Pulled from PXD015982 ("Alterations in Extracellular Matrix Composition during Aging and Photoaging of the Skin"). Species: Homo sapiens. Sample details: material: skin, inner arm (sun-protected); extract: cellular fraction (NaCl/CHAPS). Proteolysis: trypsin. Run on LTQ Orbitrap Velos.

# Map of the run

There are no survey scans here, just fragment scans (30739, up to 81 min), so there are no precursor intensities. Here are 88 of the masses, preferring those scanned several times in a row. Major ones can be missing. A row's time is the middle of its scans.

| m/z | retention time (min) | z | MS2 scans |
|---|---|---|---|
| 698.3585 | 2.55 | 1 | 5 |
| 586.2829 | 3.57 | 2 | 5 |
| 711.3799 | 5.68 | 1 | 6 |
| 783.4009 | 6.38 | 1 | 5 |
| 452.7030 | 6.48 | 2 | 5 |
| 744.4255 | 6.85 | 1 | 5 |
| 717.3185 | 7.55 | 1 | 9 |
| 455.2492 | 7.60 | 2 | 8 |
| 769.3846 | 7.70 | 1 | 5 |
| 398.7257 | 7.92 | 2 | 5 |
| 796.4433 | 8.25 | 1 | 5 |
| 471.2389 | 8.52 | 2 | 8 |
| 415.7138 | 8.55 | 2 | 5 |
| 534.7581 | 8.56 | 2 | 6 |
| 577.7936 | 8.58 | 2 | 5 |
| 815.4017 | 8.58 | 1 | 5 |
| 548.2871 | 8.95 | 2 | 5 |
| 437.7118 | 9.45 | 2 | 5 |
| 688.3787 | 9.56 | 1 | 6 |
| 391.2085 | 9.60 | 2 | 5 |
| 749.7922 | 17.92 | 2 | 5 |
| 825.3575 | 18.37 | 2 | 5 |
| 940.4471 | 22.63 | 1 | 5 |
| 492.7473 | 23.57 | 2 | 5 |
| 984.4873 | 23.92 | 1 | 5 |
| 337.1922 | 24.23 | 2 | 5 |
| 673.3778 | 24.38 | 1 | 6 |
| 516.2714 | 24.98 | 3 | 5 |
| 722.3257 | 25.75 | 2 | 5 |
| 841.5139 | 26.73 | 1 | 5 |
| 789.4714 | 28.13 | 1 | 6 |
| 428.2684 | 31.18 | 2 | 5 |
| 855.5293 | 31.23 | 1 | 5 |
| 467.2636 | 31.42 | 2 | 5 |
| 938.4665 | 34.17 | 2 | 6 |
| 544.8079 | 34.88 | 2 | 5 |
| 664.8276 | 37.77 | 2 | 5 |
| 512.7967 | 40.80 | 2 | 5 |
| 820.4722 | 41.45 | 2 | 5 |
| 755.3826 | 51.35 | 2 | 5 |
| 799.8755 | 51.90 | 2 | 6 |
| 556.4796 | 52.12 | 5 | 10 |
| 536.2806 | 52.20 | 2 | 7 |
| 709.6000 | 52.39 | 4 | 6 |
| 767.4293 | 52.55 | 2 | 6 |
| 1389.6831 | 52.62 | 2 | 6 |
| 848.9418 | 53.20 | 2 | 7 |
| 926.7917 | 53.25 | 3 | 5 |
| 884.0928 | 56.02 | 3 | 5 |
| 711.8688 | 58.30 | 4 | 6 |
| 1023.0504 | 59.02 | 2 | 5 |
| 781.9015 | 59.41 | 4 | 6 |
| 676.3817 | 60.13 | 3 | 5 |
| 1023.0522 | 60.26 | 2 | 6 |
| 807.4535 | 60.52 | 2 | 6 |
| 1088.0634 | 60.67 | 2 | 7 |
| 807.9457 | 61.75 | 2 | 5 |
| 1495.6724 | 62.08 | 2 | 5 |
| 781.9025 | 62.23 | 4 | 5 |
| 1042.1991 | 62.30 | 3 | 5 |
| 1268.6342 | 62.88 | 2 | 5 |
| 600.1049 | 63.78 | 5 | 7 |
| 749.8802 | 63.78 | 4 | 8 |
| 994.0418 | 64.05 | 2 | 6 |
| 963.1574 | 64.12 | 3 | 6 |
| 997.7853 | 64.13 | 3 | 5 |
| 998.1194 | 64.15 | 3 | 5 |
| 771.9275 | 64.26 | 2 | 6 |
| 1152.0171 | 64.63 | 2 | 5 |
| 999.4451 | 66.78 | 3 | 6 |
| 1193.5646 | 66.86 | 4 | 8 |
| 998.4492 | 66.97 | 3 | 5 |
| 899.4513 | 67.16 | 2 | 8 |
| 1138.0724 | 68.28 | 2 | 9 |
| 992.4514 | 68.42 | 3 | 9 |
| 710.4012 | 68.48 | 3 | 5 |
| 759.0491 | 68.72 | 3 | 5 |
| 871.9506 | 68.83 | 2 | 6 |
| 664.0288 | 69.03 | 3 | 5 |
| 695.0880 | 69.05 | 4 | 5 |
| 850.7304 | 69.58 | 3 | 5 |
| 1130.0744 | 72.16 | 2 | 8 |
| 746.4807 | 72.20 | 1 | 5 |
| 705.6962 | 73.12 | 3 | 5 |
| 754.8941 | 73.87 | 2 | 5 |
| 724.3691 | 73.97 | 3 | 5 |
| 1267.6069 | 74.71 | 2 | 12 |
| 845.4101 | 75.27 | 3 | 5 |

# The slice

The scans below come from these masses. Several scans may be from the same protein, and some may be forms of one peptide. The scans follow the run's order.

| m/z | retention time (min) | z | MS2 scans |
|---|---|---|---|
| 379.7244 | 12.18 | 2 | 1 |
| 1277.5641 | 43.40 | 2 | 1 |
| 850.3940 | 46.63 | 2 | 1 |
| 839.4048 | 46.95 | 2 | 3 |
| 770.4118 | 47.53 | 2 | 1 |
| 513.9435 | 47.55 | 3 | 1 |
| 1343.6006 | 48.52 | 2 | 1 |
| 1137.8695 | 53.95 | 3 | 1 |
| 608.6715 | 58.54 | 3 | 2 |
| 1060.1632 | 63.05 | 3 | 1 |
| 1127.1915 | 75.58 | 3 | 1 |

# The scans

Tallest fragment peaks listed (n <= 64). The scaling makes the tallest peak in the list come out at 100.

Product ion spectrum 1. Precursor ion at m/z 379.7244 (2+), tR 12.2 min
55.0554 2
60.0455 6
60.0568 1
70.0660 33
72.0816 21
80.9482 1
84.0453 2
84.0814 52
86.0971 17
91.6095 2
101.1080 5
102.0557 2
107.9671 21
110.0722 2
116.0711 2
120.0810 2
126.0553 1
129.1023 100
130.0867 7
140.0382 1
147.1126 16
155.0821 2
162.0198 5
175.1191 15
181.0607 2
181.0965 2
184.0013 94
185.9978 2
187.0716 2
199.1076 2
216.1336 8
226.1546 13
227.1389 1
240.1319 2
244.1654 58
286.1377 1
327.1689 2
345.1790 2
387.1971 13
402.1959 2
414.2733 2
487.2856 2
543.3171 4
Peptide call: SKEGIPK (0.98)
Protein: All-trans-retinol dehydrogenase [NAD(+)] ADH1B (ADH1B, P00325)
Annotated peaks: y1 (147.1126), y2 (244.1654), y4 (414.2733), y5 (543.3171), b2 (216.1336), b3 (345.1790), b4 (402.1959), y1-18 (129.1023), y1-17 (130.0867), y2-18 (226.1546), y2-17 (227.1389), b2-17 (199.1076), b3-18 (327.1689), a1 (60.0455), imm P (70.0660), imm E-18 (84.0453), imm K-17 (84.0814), imm L/I (86.0971), imm K (101.1080), imm E (102.0557)

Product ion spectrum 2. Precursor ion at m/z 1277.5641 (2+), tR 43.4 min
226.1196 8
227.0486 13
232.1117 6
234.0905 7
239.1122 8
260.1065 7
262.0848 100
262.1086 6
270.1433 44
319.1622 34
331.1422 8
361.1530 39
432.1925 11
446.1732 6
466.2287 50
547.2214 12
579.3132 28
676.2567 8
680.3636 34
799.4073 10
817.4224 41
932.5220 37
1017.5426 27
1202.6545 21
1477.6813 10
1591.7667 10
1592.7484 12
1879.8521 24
Peptide call: TC[Carbamidomethyl]VADESAENC[Carbamidomethyl]DK[Carbamidomethyl]SLHTLFGDK (0.75); or something unlisted (0.25)
Protein: Albumin (ALB, P02768), if the peptide is right
Annotated peaks: y3 (319.1622), y4 (466.2287), y5 (579.3132), y6 (680.3636), y7 (817.4224), y9 (1017.5426), y10 (1202.6545), y12 (1477.6813), y13 (1591.7667), b2 (262.0848), b3 (361.1530), b4 (432.1925), b5 (547.2214), b6 (676.2567), y7-18 (799.4073), a2 (234.0905), int. C[Carbamidomethyl]V-28 (232.1117), int. HT (239.1122), int. C[Carbamidomethyl]V (260.1065), int. C[Carbamidomethyl]VA (331.1422), int. C[Carbamidomethyl]VAD (446.1732)

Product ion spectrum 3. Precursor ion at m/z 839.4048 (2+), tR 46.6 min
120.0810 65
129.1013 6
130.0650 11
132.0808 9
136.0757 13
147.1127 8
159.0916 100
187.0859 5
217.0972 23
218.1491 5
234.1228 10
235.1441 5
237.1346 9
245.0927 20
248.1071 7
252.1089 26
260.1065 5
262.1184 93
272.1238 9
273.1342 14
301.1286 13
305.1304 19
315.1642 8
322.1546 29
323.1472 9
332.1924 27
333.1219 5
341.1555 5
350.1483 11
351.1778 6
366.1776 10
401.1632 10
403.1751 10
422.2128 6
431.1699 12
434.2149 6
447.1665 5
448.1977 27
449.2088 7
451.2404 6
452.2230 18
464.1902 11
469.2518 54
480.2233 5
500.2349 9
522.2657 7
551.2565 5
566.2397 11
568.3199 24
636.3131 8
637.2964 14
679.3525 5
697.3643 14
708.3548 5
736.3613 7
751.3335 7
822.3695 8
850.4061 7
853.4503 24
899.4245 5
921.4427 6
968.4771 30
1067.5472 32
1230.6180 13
Peptide call: FNWYVDGVEVHNAK (0.99)
Protein: Immunoglobulin gamma-1 heavy chain (P0DOX5) (or a close relative)
Annotated peaks: y1 (147.1127), y2 (218.1491), y3 (332.1924), y4 (469.2518), y5 (568.3199), y6 (697.3643), y8 (853.4503), y9 (968.4771), y10 (1067.5472), y11 (1230.6180), b2 (262.1184), b3 (448.1977), y1-18 (129.1013), y3-17 (315.1642), y4-18 (451.2404), y4-17 (452.2230), y6-18 (679.3525), b2-17 (245.0927), b3-17 (431.1699), a2 (234.1228), int. VH (237.1346), int. HN (252.1089), int. VDG (272.1238), int. NW-28 (273.1342), int. NW (301.1286), int. WY-28 (322.1546), int. HNA (323.1472), int. WY (350.1483), int. VHN (351.1778), int. EVH (366.1776), int. DGVE (401.1632), int. VHNA (422.2128), int. NWY (464.1902), int. EVHN (480.2233), imm F (120.0810), imm Y (136.0757), imm W (159.0916)

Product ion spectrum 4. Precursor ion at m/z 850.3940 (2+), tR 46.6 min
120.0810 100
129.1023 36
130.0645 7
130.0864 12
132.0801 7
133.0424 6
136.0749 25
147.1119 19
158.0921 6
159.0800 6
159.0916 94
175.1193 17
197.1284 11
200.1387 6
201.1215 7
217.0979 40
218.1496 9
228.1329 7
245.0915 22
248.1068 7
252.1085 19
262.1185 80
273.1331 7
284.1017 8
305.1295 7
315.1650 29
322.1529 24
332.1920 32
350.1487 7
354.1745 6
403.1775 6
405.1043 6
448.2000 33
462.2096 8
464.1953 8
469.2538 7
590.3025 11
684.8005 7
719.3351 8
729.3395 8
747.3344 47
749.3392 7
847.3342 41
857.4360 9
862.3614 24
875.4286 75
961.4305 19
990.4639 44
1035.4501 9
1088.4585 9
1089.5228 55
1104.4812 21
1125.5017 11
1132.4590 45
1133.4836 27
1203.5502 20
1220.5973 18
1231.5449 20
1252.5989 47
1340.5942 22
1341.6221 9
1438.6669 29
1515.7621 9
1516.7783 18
Relative to scan 3, the neutral mass is about 21.98 Da heavier. Shared peaks include scan 3's b2, b3, y1, y2, y3 and y4. Moved by the same mass: that scan's y6 to 719.3351, y8 to 875.4286, y9 to 990.4639, y10 to 1089.5228, y11 to 1252.5989.
Peptide call: FNWYVDGVEVHNAK and a sodium ion in place of a proton (+21.982 Da), position not fixed by the fragments (0.90)
Protein: Immunoglobulin gamma-1 heavy chain (P0DOX5) (or a close relative)
Annotated peaks: y1 (147.1119), y2 (218.1496), y3 (332.1920), y4 (469.2538), y6 (719.3351), y8 (875.4286), y9 (990.4639), y10 (1089.5228), y11 (1252.5989), y12 (1438.6669), b2 (262.1185), b3 (448.2000), b9 (1132.4590), b10 (1231.5449), b11^2 (684.8005), y1-18 (129.1023), y1-17 (130.0864), y2-18 (200.1387), y2-17 (201.1215), y3-17 (315.1650), y8-18 (857.4360), b2-17 (245.0915), int. HN (252.1085), int. WY-28 (322.1529), int. WY (350.1487), int. NWY (464.1953), imm F (120.0810), imm Y (136.0749), imm W (159.0916)

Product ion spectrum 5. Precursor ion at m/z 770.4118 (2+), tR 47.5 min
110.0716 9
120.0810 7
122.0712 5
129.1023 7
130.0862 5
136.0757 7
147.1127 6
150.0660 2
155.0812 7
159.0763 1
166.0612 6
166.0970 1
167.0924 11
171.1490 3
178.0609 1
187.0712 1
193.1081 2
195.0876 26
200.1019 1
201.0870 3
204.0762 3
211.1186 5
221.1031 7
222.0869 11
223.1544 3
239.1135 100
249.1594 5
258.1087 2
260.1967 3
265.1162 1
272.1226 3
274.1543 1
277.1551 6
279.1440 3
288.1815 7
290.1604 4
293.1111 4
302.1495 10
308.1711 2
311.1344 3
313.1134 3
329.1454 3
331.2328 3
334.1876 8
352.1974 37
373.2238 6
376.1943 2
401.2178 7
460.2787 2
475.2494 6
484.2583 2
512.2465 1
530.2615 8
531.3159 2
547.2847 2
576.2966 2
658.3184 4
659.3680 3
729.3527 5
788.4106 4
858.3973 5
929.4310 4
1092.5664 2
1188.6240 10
Peptide call: THLPGFVEQAEALK (0.99)
Protein: Peroxiredoxin-5, mitochondrial (PRDX5, P30044)
Annotated peaks: y1 (147.1127), y2 (260.1967), y3 (331.2328), y4 (460.2787), y5 (531.3159), y6 (659.3680), y7 (788.4106), y11 (1188.6240), b2 (239.1135), b3 (352.1974), y1-18 (129.1023), y1-17 (130.0862), b2-18 (221.1031), b3-18 (334.1876), a2 (211.1186), int. PG (155.0812), int. QA (200.1019), int. AE (201.0870), int. EQ (258.1087), int. AEA (272.1226), int. PGF (302.1495), int. EQA-18 (311.1344), int. EQA (329.1454), int. PGFV (401.2178), int. PGFVE (530.2615), int. PGFVEQ (658.3184), imm H (110.0716), imm F (120.0810)

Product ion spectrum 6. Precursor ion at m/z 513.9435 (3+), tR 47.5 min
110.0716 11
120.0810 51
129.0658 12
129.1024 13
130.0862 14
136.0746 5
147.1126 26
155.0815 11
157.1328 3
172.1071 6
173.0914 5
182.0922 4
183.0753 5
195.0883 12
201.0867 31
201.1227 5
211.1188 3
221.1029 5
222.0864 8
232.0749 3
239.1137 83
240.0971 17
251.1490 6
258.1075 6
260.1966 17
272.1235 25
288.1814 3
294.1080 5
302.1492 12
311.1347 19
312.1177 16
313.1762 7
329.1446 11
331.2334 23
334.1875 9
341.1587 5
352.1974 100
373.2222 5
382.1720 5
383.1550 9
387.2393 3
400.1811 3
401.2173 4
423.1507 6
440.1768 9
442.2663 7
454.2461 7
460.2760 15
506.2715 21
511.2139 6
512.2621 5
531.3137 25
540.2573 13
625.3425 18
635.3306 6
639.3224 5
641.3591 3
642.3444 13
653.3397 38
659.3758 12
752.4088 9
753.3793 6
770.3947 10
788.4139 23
Same neutral mass as scan 5, at another charge and at about the same time. Shared peaks include scan 5's b3, y1, y2, y3, y4, y5, y6 and y7.
Peptide call: THLPGFVEQAEALK (0.99)
Protein: Peroxiredoxin-5, mitochondrial (PRDX5, P30044)
Annotated peaks: y1 (147.1126), y2 (260.1966), y3 (331.2334), y4 (460.2760), y5 (531.3137), y6 (659.3758), y7 (788.4139), b2 (239.1137), b3 (352.1974), b5 (506.2715), b6 (653.3397), b7 (752.4088), y1-18 (129.1024), y1-17 (130.0862), y4-18 (442.2663), y6-18 (641.3591), y6-17 (642.3444), b2-18 (221.1029), b3-18 (334.1875), b6-18 (635.3306), a2 (211.1188), a6 (625.3425), int. PG (155.0815), int. AE-28 (173.0914), int. AE-18 (183.0753), int. AE (201.0867), int. EQ-18 (240.0971), int. HL (251.1490), int. EQ (258.1075), int. AEA (272.1235), int. PGF (302.1492), int. EQA-18 (311.1347), int. EQA (329.1446), int. QAEA (400.1811), int. PGFV (401.2173), imm H (110.0716), imm F (120.0810)

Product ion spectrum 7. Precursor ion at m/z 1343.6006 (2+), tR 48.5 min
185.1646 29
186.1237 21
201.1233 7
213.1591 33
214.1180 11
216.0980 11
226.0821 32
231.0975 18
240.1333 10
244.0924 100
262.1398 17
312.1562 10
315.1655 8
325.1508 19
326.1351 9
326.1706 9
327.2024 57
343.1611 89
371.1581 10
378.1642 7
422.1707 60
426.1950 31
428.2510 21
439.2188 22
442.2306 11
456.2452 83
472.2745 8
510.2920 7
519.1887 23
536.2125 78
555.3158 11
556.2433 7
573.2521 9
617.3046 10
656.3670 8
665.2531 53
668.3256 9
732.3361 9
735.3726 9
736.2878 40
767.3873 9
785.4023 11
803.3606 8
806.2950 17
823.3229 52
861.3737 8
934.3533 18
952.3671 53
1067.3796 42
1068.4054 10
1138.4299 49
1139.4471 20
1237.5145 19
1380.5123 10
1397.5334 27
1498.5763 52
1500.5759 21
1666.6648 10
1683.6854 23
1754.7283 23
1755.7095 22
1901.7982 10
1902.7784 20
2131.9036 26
Peptide call: LVNEVTEFAK[Carbamidomethyl]TC[Carbamidomethyl]VADESAENC[Carbamidomethyl]DK (0.90)
Protein: Albumin (ALB, P02768)
Annotated peaks: y2 (262.1398), y3 (422.1707), y4 (536.2125), y5 (665.2531), y6 (736.2878), y7 (823.3229), y8 (952.3671), y10 (1138.4299), y12 (1397.5334), y13 (1498.5763), y14 (1683.6854), y15 (1754.7283), y16 (1901.7982), y18 (2131.9036), b2 (213.1591), b3 (327.2024), b4 (456.2452), b5 (555.3158), b6 (656.3670), b7 (785.4023), y4-17 (519.1887), y7-17 (806.2950), y8-18 (934.3533), y12-17 (1380.5123), y14-17 (1666.6648), b4-17 (439.2188), b7-18 (767.3873), a2 (185.1646), a4 (428.2510), int. VN-28 (186.1237), int. VT (201.1233), int. VN (214.1180), int. NE-28 (216.0980), int. NE-18 (226.0821), int. TE (231.0975), int. NE (244.0924), int. VNE-18 (325.1508), int. VNE (343.1611), int. TEF (378.1642), int. VNEV (442.2306)

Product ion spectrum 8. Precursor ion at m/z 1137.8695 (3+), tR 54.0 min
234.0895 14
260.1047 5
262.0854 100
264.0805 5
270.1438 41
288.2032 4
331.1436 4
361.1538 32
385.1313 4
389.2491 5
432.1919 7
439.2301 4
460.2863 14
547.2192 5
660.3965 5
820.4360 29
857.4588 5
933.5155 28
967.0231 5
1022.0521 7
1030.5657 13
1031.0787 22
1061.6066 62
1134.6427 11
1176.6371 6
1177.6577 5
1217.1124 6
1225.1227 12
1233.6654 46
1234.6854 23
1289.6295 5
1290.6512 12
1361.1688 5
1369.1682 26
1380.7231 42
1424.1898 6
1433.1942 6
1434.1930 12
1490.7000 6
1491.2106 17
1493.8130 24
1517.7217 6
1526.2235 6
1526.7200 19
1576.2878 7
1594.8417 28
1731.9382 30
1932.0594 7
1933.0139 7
Peptide call: TC[Carbamidomethyl]VADESAENC[Carbamidomethyl]DKSLHTLFGDKLC[Carbamidomethyl]TVATLR (0.99)
Protein: Albumin (ALB, P02768)
Annotated peaks: y2 (288.2032), y3 (389.2491), y4 (460.2863), y6 (660.3965), y7 (820.4360), y8 (933.5155), y9 (1061.6066), y10 (1176.6371), y11 (1233.6654), y12 (1380.7231), y13 (1493.8130), y14 (1594.8417), y15 (1731.9382), y17 (1932.0594), y18^2 (1030.5657), y21^2 (1225.1227), y22^2 (1289.6295), y25^2 (1433.1942), y26^2 (1490.7000), y27^2 (1526.2235), b2 (262.0854), b3 (361.1538), b4 (432.1919), b5 (547.2192), y15-18^2 (857.4588), y18-17^2 (1022.0521), y25-18^2 (1424.1898), y27-17^2 (1517.7217), a2 (234.0895), int. C[Carbamidomethyl]V (260.1047), int. C[Carbamidomethyl]VA (331.1436), int. SLHT (439.2301), y26^2 M+1 (1491.2106), y27^2 M+1 (1526.7200)

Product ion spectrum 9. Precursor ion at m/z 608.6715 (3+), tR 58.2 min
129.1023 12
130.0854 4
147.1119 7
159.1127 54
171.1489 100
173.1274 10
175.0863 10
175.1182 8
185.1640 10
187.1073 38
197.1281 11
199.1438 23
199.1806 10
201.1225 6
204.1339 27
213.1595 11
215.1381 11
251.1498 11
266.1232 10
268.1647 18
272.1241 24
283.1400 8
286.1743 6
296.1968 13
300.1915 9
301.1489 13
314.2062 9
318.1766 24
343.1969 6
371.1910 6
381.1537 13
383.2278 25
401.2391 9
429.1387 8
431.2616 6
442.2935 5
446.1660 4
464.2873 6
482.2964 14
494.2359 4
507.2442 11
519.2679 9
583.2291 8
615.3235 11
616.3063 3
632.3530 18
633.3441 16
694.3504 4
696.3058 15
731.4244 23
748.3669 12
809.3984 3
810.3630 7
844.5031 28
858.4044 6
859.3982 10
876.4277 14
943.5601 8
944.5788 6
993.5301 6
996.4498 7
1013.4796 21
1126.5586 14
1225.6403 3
Peptide call: VVSVLTVLHQDW[Oxidation]LNGK (0.90)
Protein: Immunoglobulin gamma-1 heavy chain (P0DOX5) (or a close relative)
Annotated peaks: y1 (147.1119), y2 (204.1339), y3 (318.1766), y4 (431.2616), y5 (633.3441), y6 (748.3669), y7 (876.4277), y8 (1013.4796), y8^2 (507.2442), y9 (1126.5586), y10 (1225.6403), b2 (199.1438), b3 (286.1743), y1-18 (129.1023), y1-17 (130.0854), y2-17 (187.1073), y3-17 (301.1489), y5-17 (616.3063), y7-18 (858.4044), y7-17 (859.3982), y8-17 (996.4498), b3-18 (268.1647), a2 (171.1489), int. TV-28 (173.1274), int. VL-28 (185.1640), int. LT-18 (197.1281), int. TV (201.1225), int. VL (213.1595), int. LT (215.1381), int. LH (251.1498), int. HQ (266.1232), int. VLT-18 (296.1968), int. SVL (300.1915), int. VLT (314.2062), int. HQD (381.1537), int. SVLT (401.2391), int. QDW[Oxidation] (446.1660), int. LHQD (494.2359), int. HQDW[Oxidation] (583.2291)

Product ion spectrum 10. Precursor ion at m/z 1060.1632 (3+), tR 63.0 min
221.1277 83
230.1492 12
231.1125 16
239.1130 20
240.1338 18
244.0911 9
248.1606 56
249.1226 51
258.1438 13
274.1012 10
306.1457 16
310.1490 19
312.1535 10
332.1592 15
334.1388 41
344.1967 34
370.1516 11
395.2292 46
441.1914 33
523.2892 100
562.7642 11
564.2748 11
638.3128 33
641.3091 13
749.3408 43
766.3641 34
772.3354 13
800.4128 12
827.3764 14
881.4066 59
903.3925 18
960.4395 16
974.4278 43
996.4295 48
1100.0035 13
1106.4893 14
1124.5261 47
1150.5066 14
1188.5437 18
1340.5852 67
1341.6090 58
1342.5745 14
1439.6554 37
Peptide call: LTFGESLMTHAMTFTAVSEKDDQDGAFTK (0.90)
Protein: Bleomycin hydrolase (BLMH, Q13867)
Annotated peaks: y2 (248.1606), y3 (395.2292), y5 (523.2892), y6 (638.3128), y7 (766.3641), y8 (881.4066), y9 (996.4295), y10 (1124.5261), y10^2 (562.7642), y12 (1340.5852), y13 (1439.6554), y20^2 (1100.0035), y21^2 (1150.5066), y2-18 (230.1492), y7-17 (749.3408), y10-18 (1106.4893), b3-18 (344.1967), int. TF-28 (221.1277), int. TF-18 (231.1125), int. TH (239.1130), int. EK-18 (240.1338), int. DQ (244.0911), int. TF (249.1226), int. EK (258.1438), int. GES (274.1012), int. TFG (306.1457), int. THA (310.1490), int. FGE (334.1388), int. MTH (370.1516), int. MTHA (441.1914)

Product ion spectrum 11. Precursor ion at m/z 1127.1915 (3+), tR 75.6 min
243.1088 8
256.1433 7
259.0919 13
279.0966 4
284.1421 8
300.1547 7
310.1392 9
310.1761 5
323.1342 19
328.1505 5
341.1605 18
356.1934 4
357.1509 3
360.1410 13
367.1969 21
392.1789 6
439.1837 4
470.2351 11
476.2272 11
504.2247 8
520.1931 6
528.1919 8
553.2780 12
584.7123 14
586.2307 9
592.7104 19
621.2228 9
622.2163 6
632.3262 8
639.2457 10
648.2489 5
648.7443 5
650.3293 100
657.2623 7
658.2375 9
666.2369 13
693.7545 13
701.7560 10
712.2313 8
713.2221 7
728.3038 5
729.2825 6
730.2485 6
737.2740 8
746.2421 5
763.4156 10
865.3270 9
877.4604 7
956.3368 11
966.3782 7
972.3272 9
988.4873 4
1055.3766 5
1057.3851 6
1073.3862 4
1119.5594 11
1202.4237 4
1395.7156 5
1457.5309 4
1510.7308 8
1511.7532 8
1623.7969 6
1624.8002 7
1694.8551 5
Peptide call: QPNC[Carbamidomethyl]DDP[Oxidation]ETEEAALVAIDYINQNLPWGYK (0.35); or something unlisted (0.65)
Protein: Alpha-2-HS-glycoprotein (AHSG, P02765), if the peptide is right
Annotated peaks: y2 (310.1761), y3 (367.1969), y4 (553.2780), y5 (650.3293), y6 (763.4156), y7 (877.4604), y9 (1119.5594), y11 (1395.7156), y12 (1510.7308), y14 (1694.8551), b6 (730.2485), b8 (972.3272), b9 (1073.3862), b10 (1202.4237), y8-17 (988.4873), b3-17 (323.1342), b6-18 (712.2313), b6-17 (713.2221), b9-18 (1055.3766), int. NQ (243.1088), int. PW-28 (256.1433), int. EE (259.0919), int. DY (279.0966), int. PW (284.1421), int. AID (300.1547), int. PWG (341.1605), int. INQ (356.1934), int. NQN (357.1509), int. ETE (360.1410), int. IDY (392.1789), int. INQN (470.2351), int. PWGY (504.2247)

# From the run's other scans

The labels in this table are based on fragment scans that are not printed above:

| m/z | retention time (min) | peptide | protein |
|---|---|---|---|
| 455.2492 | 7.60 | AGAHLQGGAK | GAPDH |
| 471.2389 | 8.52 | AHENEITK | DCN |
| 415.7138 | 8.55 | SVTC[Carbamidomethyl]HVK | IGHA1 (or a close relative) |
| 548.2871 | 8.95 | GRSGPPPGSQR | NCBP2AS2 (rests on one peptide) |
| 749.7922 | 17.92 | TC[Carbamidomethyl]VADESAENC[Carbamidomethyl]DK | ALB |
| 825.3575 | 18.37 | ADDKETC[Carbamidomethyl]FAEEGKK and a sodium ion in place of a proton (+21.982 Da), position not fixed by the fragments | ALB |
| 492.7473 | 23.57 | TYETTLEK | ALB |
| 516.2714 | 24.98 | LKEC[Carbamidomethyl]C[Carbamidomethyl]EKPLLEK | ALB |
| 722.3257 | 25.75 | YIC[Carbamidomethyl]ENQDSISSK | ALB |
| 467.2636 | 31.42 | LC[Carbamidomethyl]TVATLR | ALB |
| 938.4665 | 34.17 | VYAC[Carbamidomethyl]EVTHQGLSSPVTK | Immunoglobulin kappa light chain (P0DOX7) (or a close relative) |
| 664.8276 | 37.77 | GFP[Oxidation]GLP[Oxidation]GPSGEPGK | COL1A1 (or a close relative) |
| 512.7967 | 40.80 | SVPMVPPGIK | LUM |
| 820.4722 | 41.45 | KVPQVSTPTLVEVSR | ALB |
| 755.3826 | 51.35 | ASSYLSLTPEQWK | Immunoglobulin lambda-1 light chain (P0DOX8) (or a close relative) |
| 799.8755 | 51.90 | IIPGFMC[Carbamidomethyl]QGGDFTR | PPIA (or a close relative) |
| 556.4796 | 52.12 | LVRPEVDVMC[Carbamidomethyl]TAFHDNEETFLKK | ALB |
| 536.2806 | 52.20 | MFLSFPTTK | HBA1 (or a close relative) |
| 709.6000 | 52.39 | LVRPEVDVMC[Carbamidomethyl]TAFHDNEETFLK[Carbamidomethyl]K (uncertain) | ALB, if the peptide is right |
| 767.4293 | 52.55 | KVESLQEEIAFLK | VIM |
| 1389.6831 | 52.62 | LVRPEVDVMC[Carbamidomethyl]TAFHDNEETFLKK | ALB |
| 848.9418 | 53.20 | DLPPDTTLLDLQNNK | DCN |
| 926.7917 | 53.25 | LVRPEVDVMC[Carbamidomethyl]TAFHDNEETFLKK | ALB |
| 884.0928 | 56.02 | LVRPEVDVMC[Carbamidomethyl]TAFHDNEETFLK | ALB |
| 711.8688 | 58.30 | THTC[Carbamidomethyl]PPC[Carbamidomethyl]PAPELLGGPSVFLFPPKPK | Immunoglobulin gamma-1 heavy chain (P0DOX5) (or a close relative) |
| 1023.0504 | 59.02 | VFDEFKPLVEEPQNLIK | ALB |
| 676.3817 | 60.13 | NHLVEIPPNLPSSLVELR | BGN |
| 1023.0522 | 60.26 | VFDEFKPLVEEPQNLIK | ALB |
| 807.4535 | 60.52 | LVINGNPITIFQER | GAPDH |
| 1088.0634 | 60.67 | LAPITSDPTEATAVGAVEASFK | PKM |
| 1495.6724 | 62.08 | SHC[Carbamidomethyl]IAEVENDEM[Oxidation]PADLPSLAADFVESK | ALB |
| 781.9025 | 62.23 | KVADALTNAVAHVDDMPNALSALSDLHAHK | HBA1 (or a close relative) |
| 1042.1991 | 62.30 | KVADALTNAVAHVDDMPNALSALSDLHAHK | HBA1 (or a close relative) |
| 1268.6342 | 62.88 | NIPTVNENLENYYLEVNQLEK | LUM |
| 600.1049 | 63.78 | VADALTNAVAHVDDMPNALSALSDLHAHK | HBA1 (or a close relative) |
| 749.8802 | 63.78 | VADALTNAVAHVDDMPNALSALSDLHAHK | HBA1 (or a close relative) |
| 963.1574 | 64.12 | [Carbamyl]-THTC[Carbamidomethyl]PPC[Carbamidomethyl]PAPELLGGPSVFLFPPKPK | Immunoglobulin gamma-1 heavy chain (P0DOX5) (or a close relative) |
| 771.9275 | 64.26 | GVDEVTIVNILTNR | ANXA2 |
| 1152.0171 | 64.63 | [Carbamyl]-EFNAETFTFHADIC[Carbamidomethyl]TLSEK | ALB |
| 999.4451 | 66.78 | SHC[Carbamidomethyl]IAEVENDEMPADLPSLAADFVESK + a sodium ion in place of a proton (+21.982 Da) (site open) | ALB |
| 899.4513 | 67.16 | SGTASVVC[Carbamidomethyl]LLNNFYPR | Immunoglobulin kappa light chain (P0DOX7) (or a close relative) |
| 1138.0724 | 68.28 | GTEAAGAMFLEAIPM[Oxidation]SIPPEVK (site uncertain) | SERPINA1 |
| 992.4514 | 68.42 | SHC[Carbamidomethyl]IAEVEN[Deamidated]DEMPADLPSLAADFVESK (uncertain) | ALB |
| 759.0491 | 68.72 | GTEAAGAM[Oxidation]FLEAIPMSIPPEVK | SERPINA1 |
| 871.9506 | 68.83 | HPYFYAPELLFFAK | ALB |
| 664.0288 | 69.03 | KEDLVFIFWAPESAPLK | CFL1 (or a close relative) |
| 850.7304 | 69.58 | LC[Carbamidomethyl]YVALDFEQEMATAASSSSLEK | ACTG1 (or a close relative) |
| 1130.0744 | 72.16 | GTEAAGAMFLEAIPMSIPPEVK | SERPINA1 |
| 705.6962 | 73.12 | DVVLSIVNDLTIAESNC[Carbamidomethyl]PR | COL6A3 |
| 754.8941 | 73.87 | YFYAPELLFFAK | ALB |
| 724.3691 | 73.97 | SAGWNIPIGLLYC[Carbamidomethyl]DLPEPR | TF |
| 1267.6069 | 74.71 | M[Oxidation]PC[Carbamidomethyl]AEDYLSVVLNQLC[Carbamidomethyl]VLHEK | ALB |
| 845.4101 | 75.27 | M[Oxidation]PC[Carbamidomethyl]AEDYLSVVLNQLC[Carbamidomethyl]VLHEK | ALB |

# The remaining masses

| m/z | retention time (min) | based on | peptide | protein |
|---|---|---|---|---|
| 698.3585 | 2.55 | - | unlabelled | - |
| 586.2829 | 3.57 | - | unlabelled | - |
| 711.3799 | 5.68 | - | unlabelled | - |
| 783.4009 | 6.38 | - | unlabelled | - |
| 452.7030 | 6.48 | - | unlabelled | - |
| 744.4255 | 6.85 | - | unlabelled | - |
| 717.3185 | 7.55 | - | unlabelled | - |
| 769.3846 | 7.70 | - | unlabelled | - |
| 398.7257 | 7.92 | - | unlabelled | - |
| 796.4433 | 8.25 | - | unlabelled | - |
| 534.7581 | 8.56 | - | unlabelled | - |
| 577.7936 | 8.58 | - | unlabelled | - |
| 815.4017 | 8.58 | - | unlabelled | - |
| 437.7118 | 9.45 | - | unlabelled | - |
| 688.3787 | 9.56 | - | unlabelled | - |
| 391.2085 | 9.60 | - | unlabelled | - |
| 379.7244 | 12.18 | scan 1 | SKEGIPK | ADH1B |
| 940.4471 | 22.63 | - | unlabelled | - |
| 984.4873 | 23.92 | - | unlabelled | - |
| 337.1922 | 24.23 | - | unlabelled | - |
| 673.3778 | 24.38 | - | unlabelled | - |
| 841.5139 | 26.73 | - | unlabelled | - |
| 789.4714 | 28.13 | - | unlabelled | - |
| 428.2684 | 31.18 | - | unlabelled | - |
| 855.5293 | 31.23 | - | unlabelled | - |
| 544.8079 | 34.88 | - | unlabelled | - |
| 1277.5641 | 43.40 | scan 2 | TC[Carbamidomethyl]VADESAENC[Carbamidomethyl]DK[Carbamidomethyl]SLHTLFGDK (uncertain) | ALB, if the peptide is right |
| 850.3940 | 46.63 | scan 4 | FNWYVDGVEVHNAK with a sodium ion in place of a proton (+21.982 Da); the site is not settled | Immunoglobulin gamma-1 heavy chain (P0DOX5) (or a close relative) |
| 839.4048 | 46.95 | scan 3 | FNWYVDGVEVHNAK | Immunoglobulin gamma-1 heavy chain (P0DOX5) (or a close relative) |
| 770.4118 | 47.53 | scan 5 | THLPGFVEQAEALK | PRDX5 |
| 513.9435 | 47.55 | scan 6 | THLPGFVEQAEALK | PRDX5 |
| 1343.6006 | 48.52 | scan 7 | LVNEVTEFAK[Carbamidomethyl]TC[Carbamidomethyl]VADESAENC[Carbamidomethyl]DK | ALB |
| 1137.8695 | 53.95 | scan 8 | TC[Carbamidomethyl]VADESAENC[Carbamidomethyl]DKSLHTLFGDKLC[Carbamidomethyl]TVATLR | ALB |
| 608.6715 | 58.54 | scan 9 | VVSVLTVLHQDW[Oxidation]LNGK | Immunoglobulin gamma-1 heavy chain (P0DOX5) (or a close relative) |
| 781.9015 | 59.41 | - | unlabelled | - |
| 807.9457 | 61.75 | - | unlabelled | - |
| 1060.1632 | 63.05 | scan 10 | LTFGESLMTHAMTFTAVSEKDDQDGAFTK | BLMH |
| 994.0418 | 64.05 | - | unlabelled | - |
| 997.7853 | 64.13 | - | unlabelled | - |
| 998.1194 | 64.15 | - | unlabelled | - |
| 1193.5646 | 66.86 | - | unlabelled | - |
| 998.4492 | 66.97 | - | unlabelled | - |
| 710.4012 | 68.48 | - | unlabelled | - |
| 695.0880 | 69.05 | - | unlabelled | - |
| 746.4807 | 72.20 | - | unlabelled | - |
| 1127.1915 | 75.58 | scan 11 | QPNC[Carbamidomethyl]DDP[Oxidation]ETEEAALVAIDYINQNLPWGYK (only a guess) | AHSG, if the peptide is right |

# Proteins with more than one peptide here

- Scans 3, 4 and 9: 2 peptides of Immunoglobulin gamma-1 heavy chain (P0DOX5). These scans cover residues 277-290 and 304-319 of its 449 residues. Each could also come from a close relative.
- Scans 7 and 8: 2 peptides of Albumin (ALB, P02768). These scans cover residues 66-105 of its 609 residues. Scan 2 may belong here too.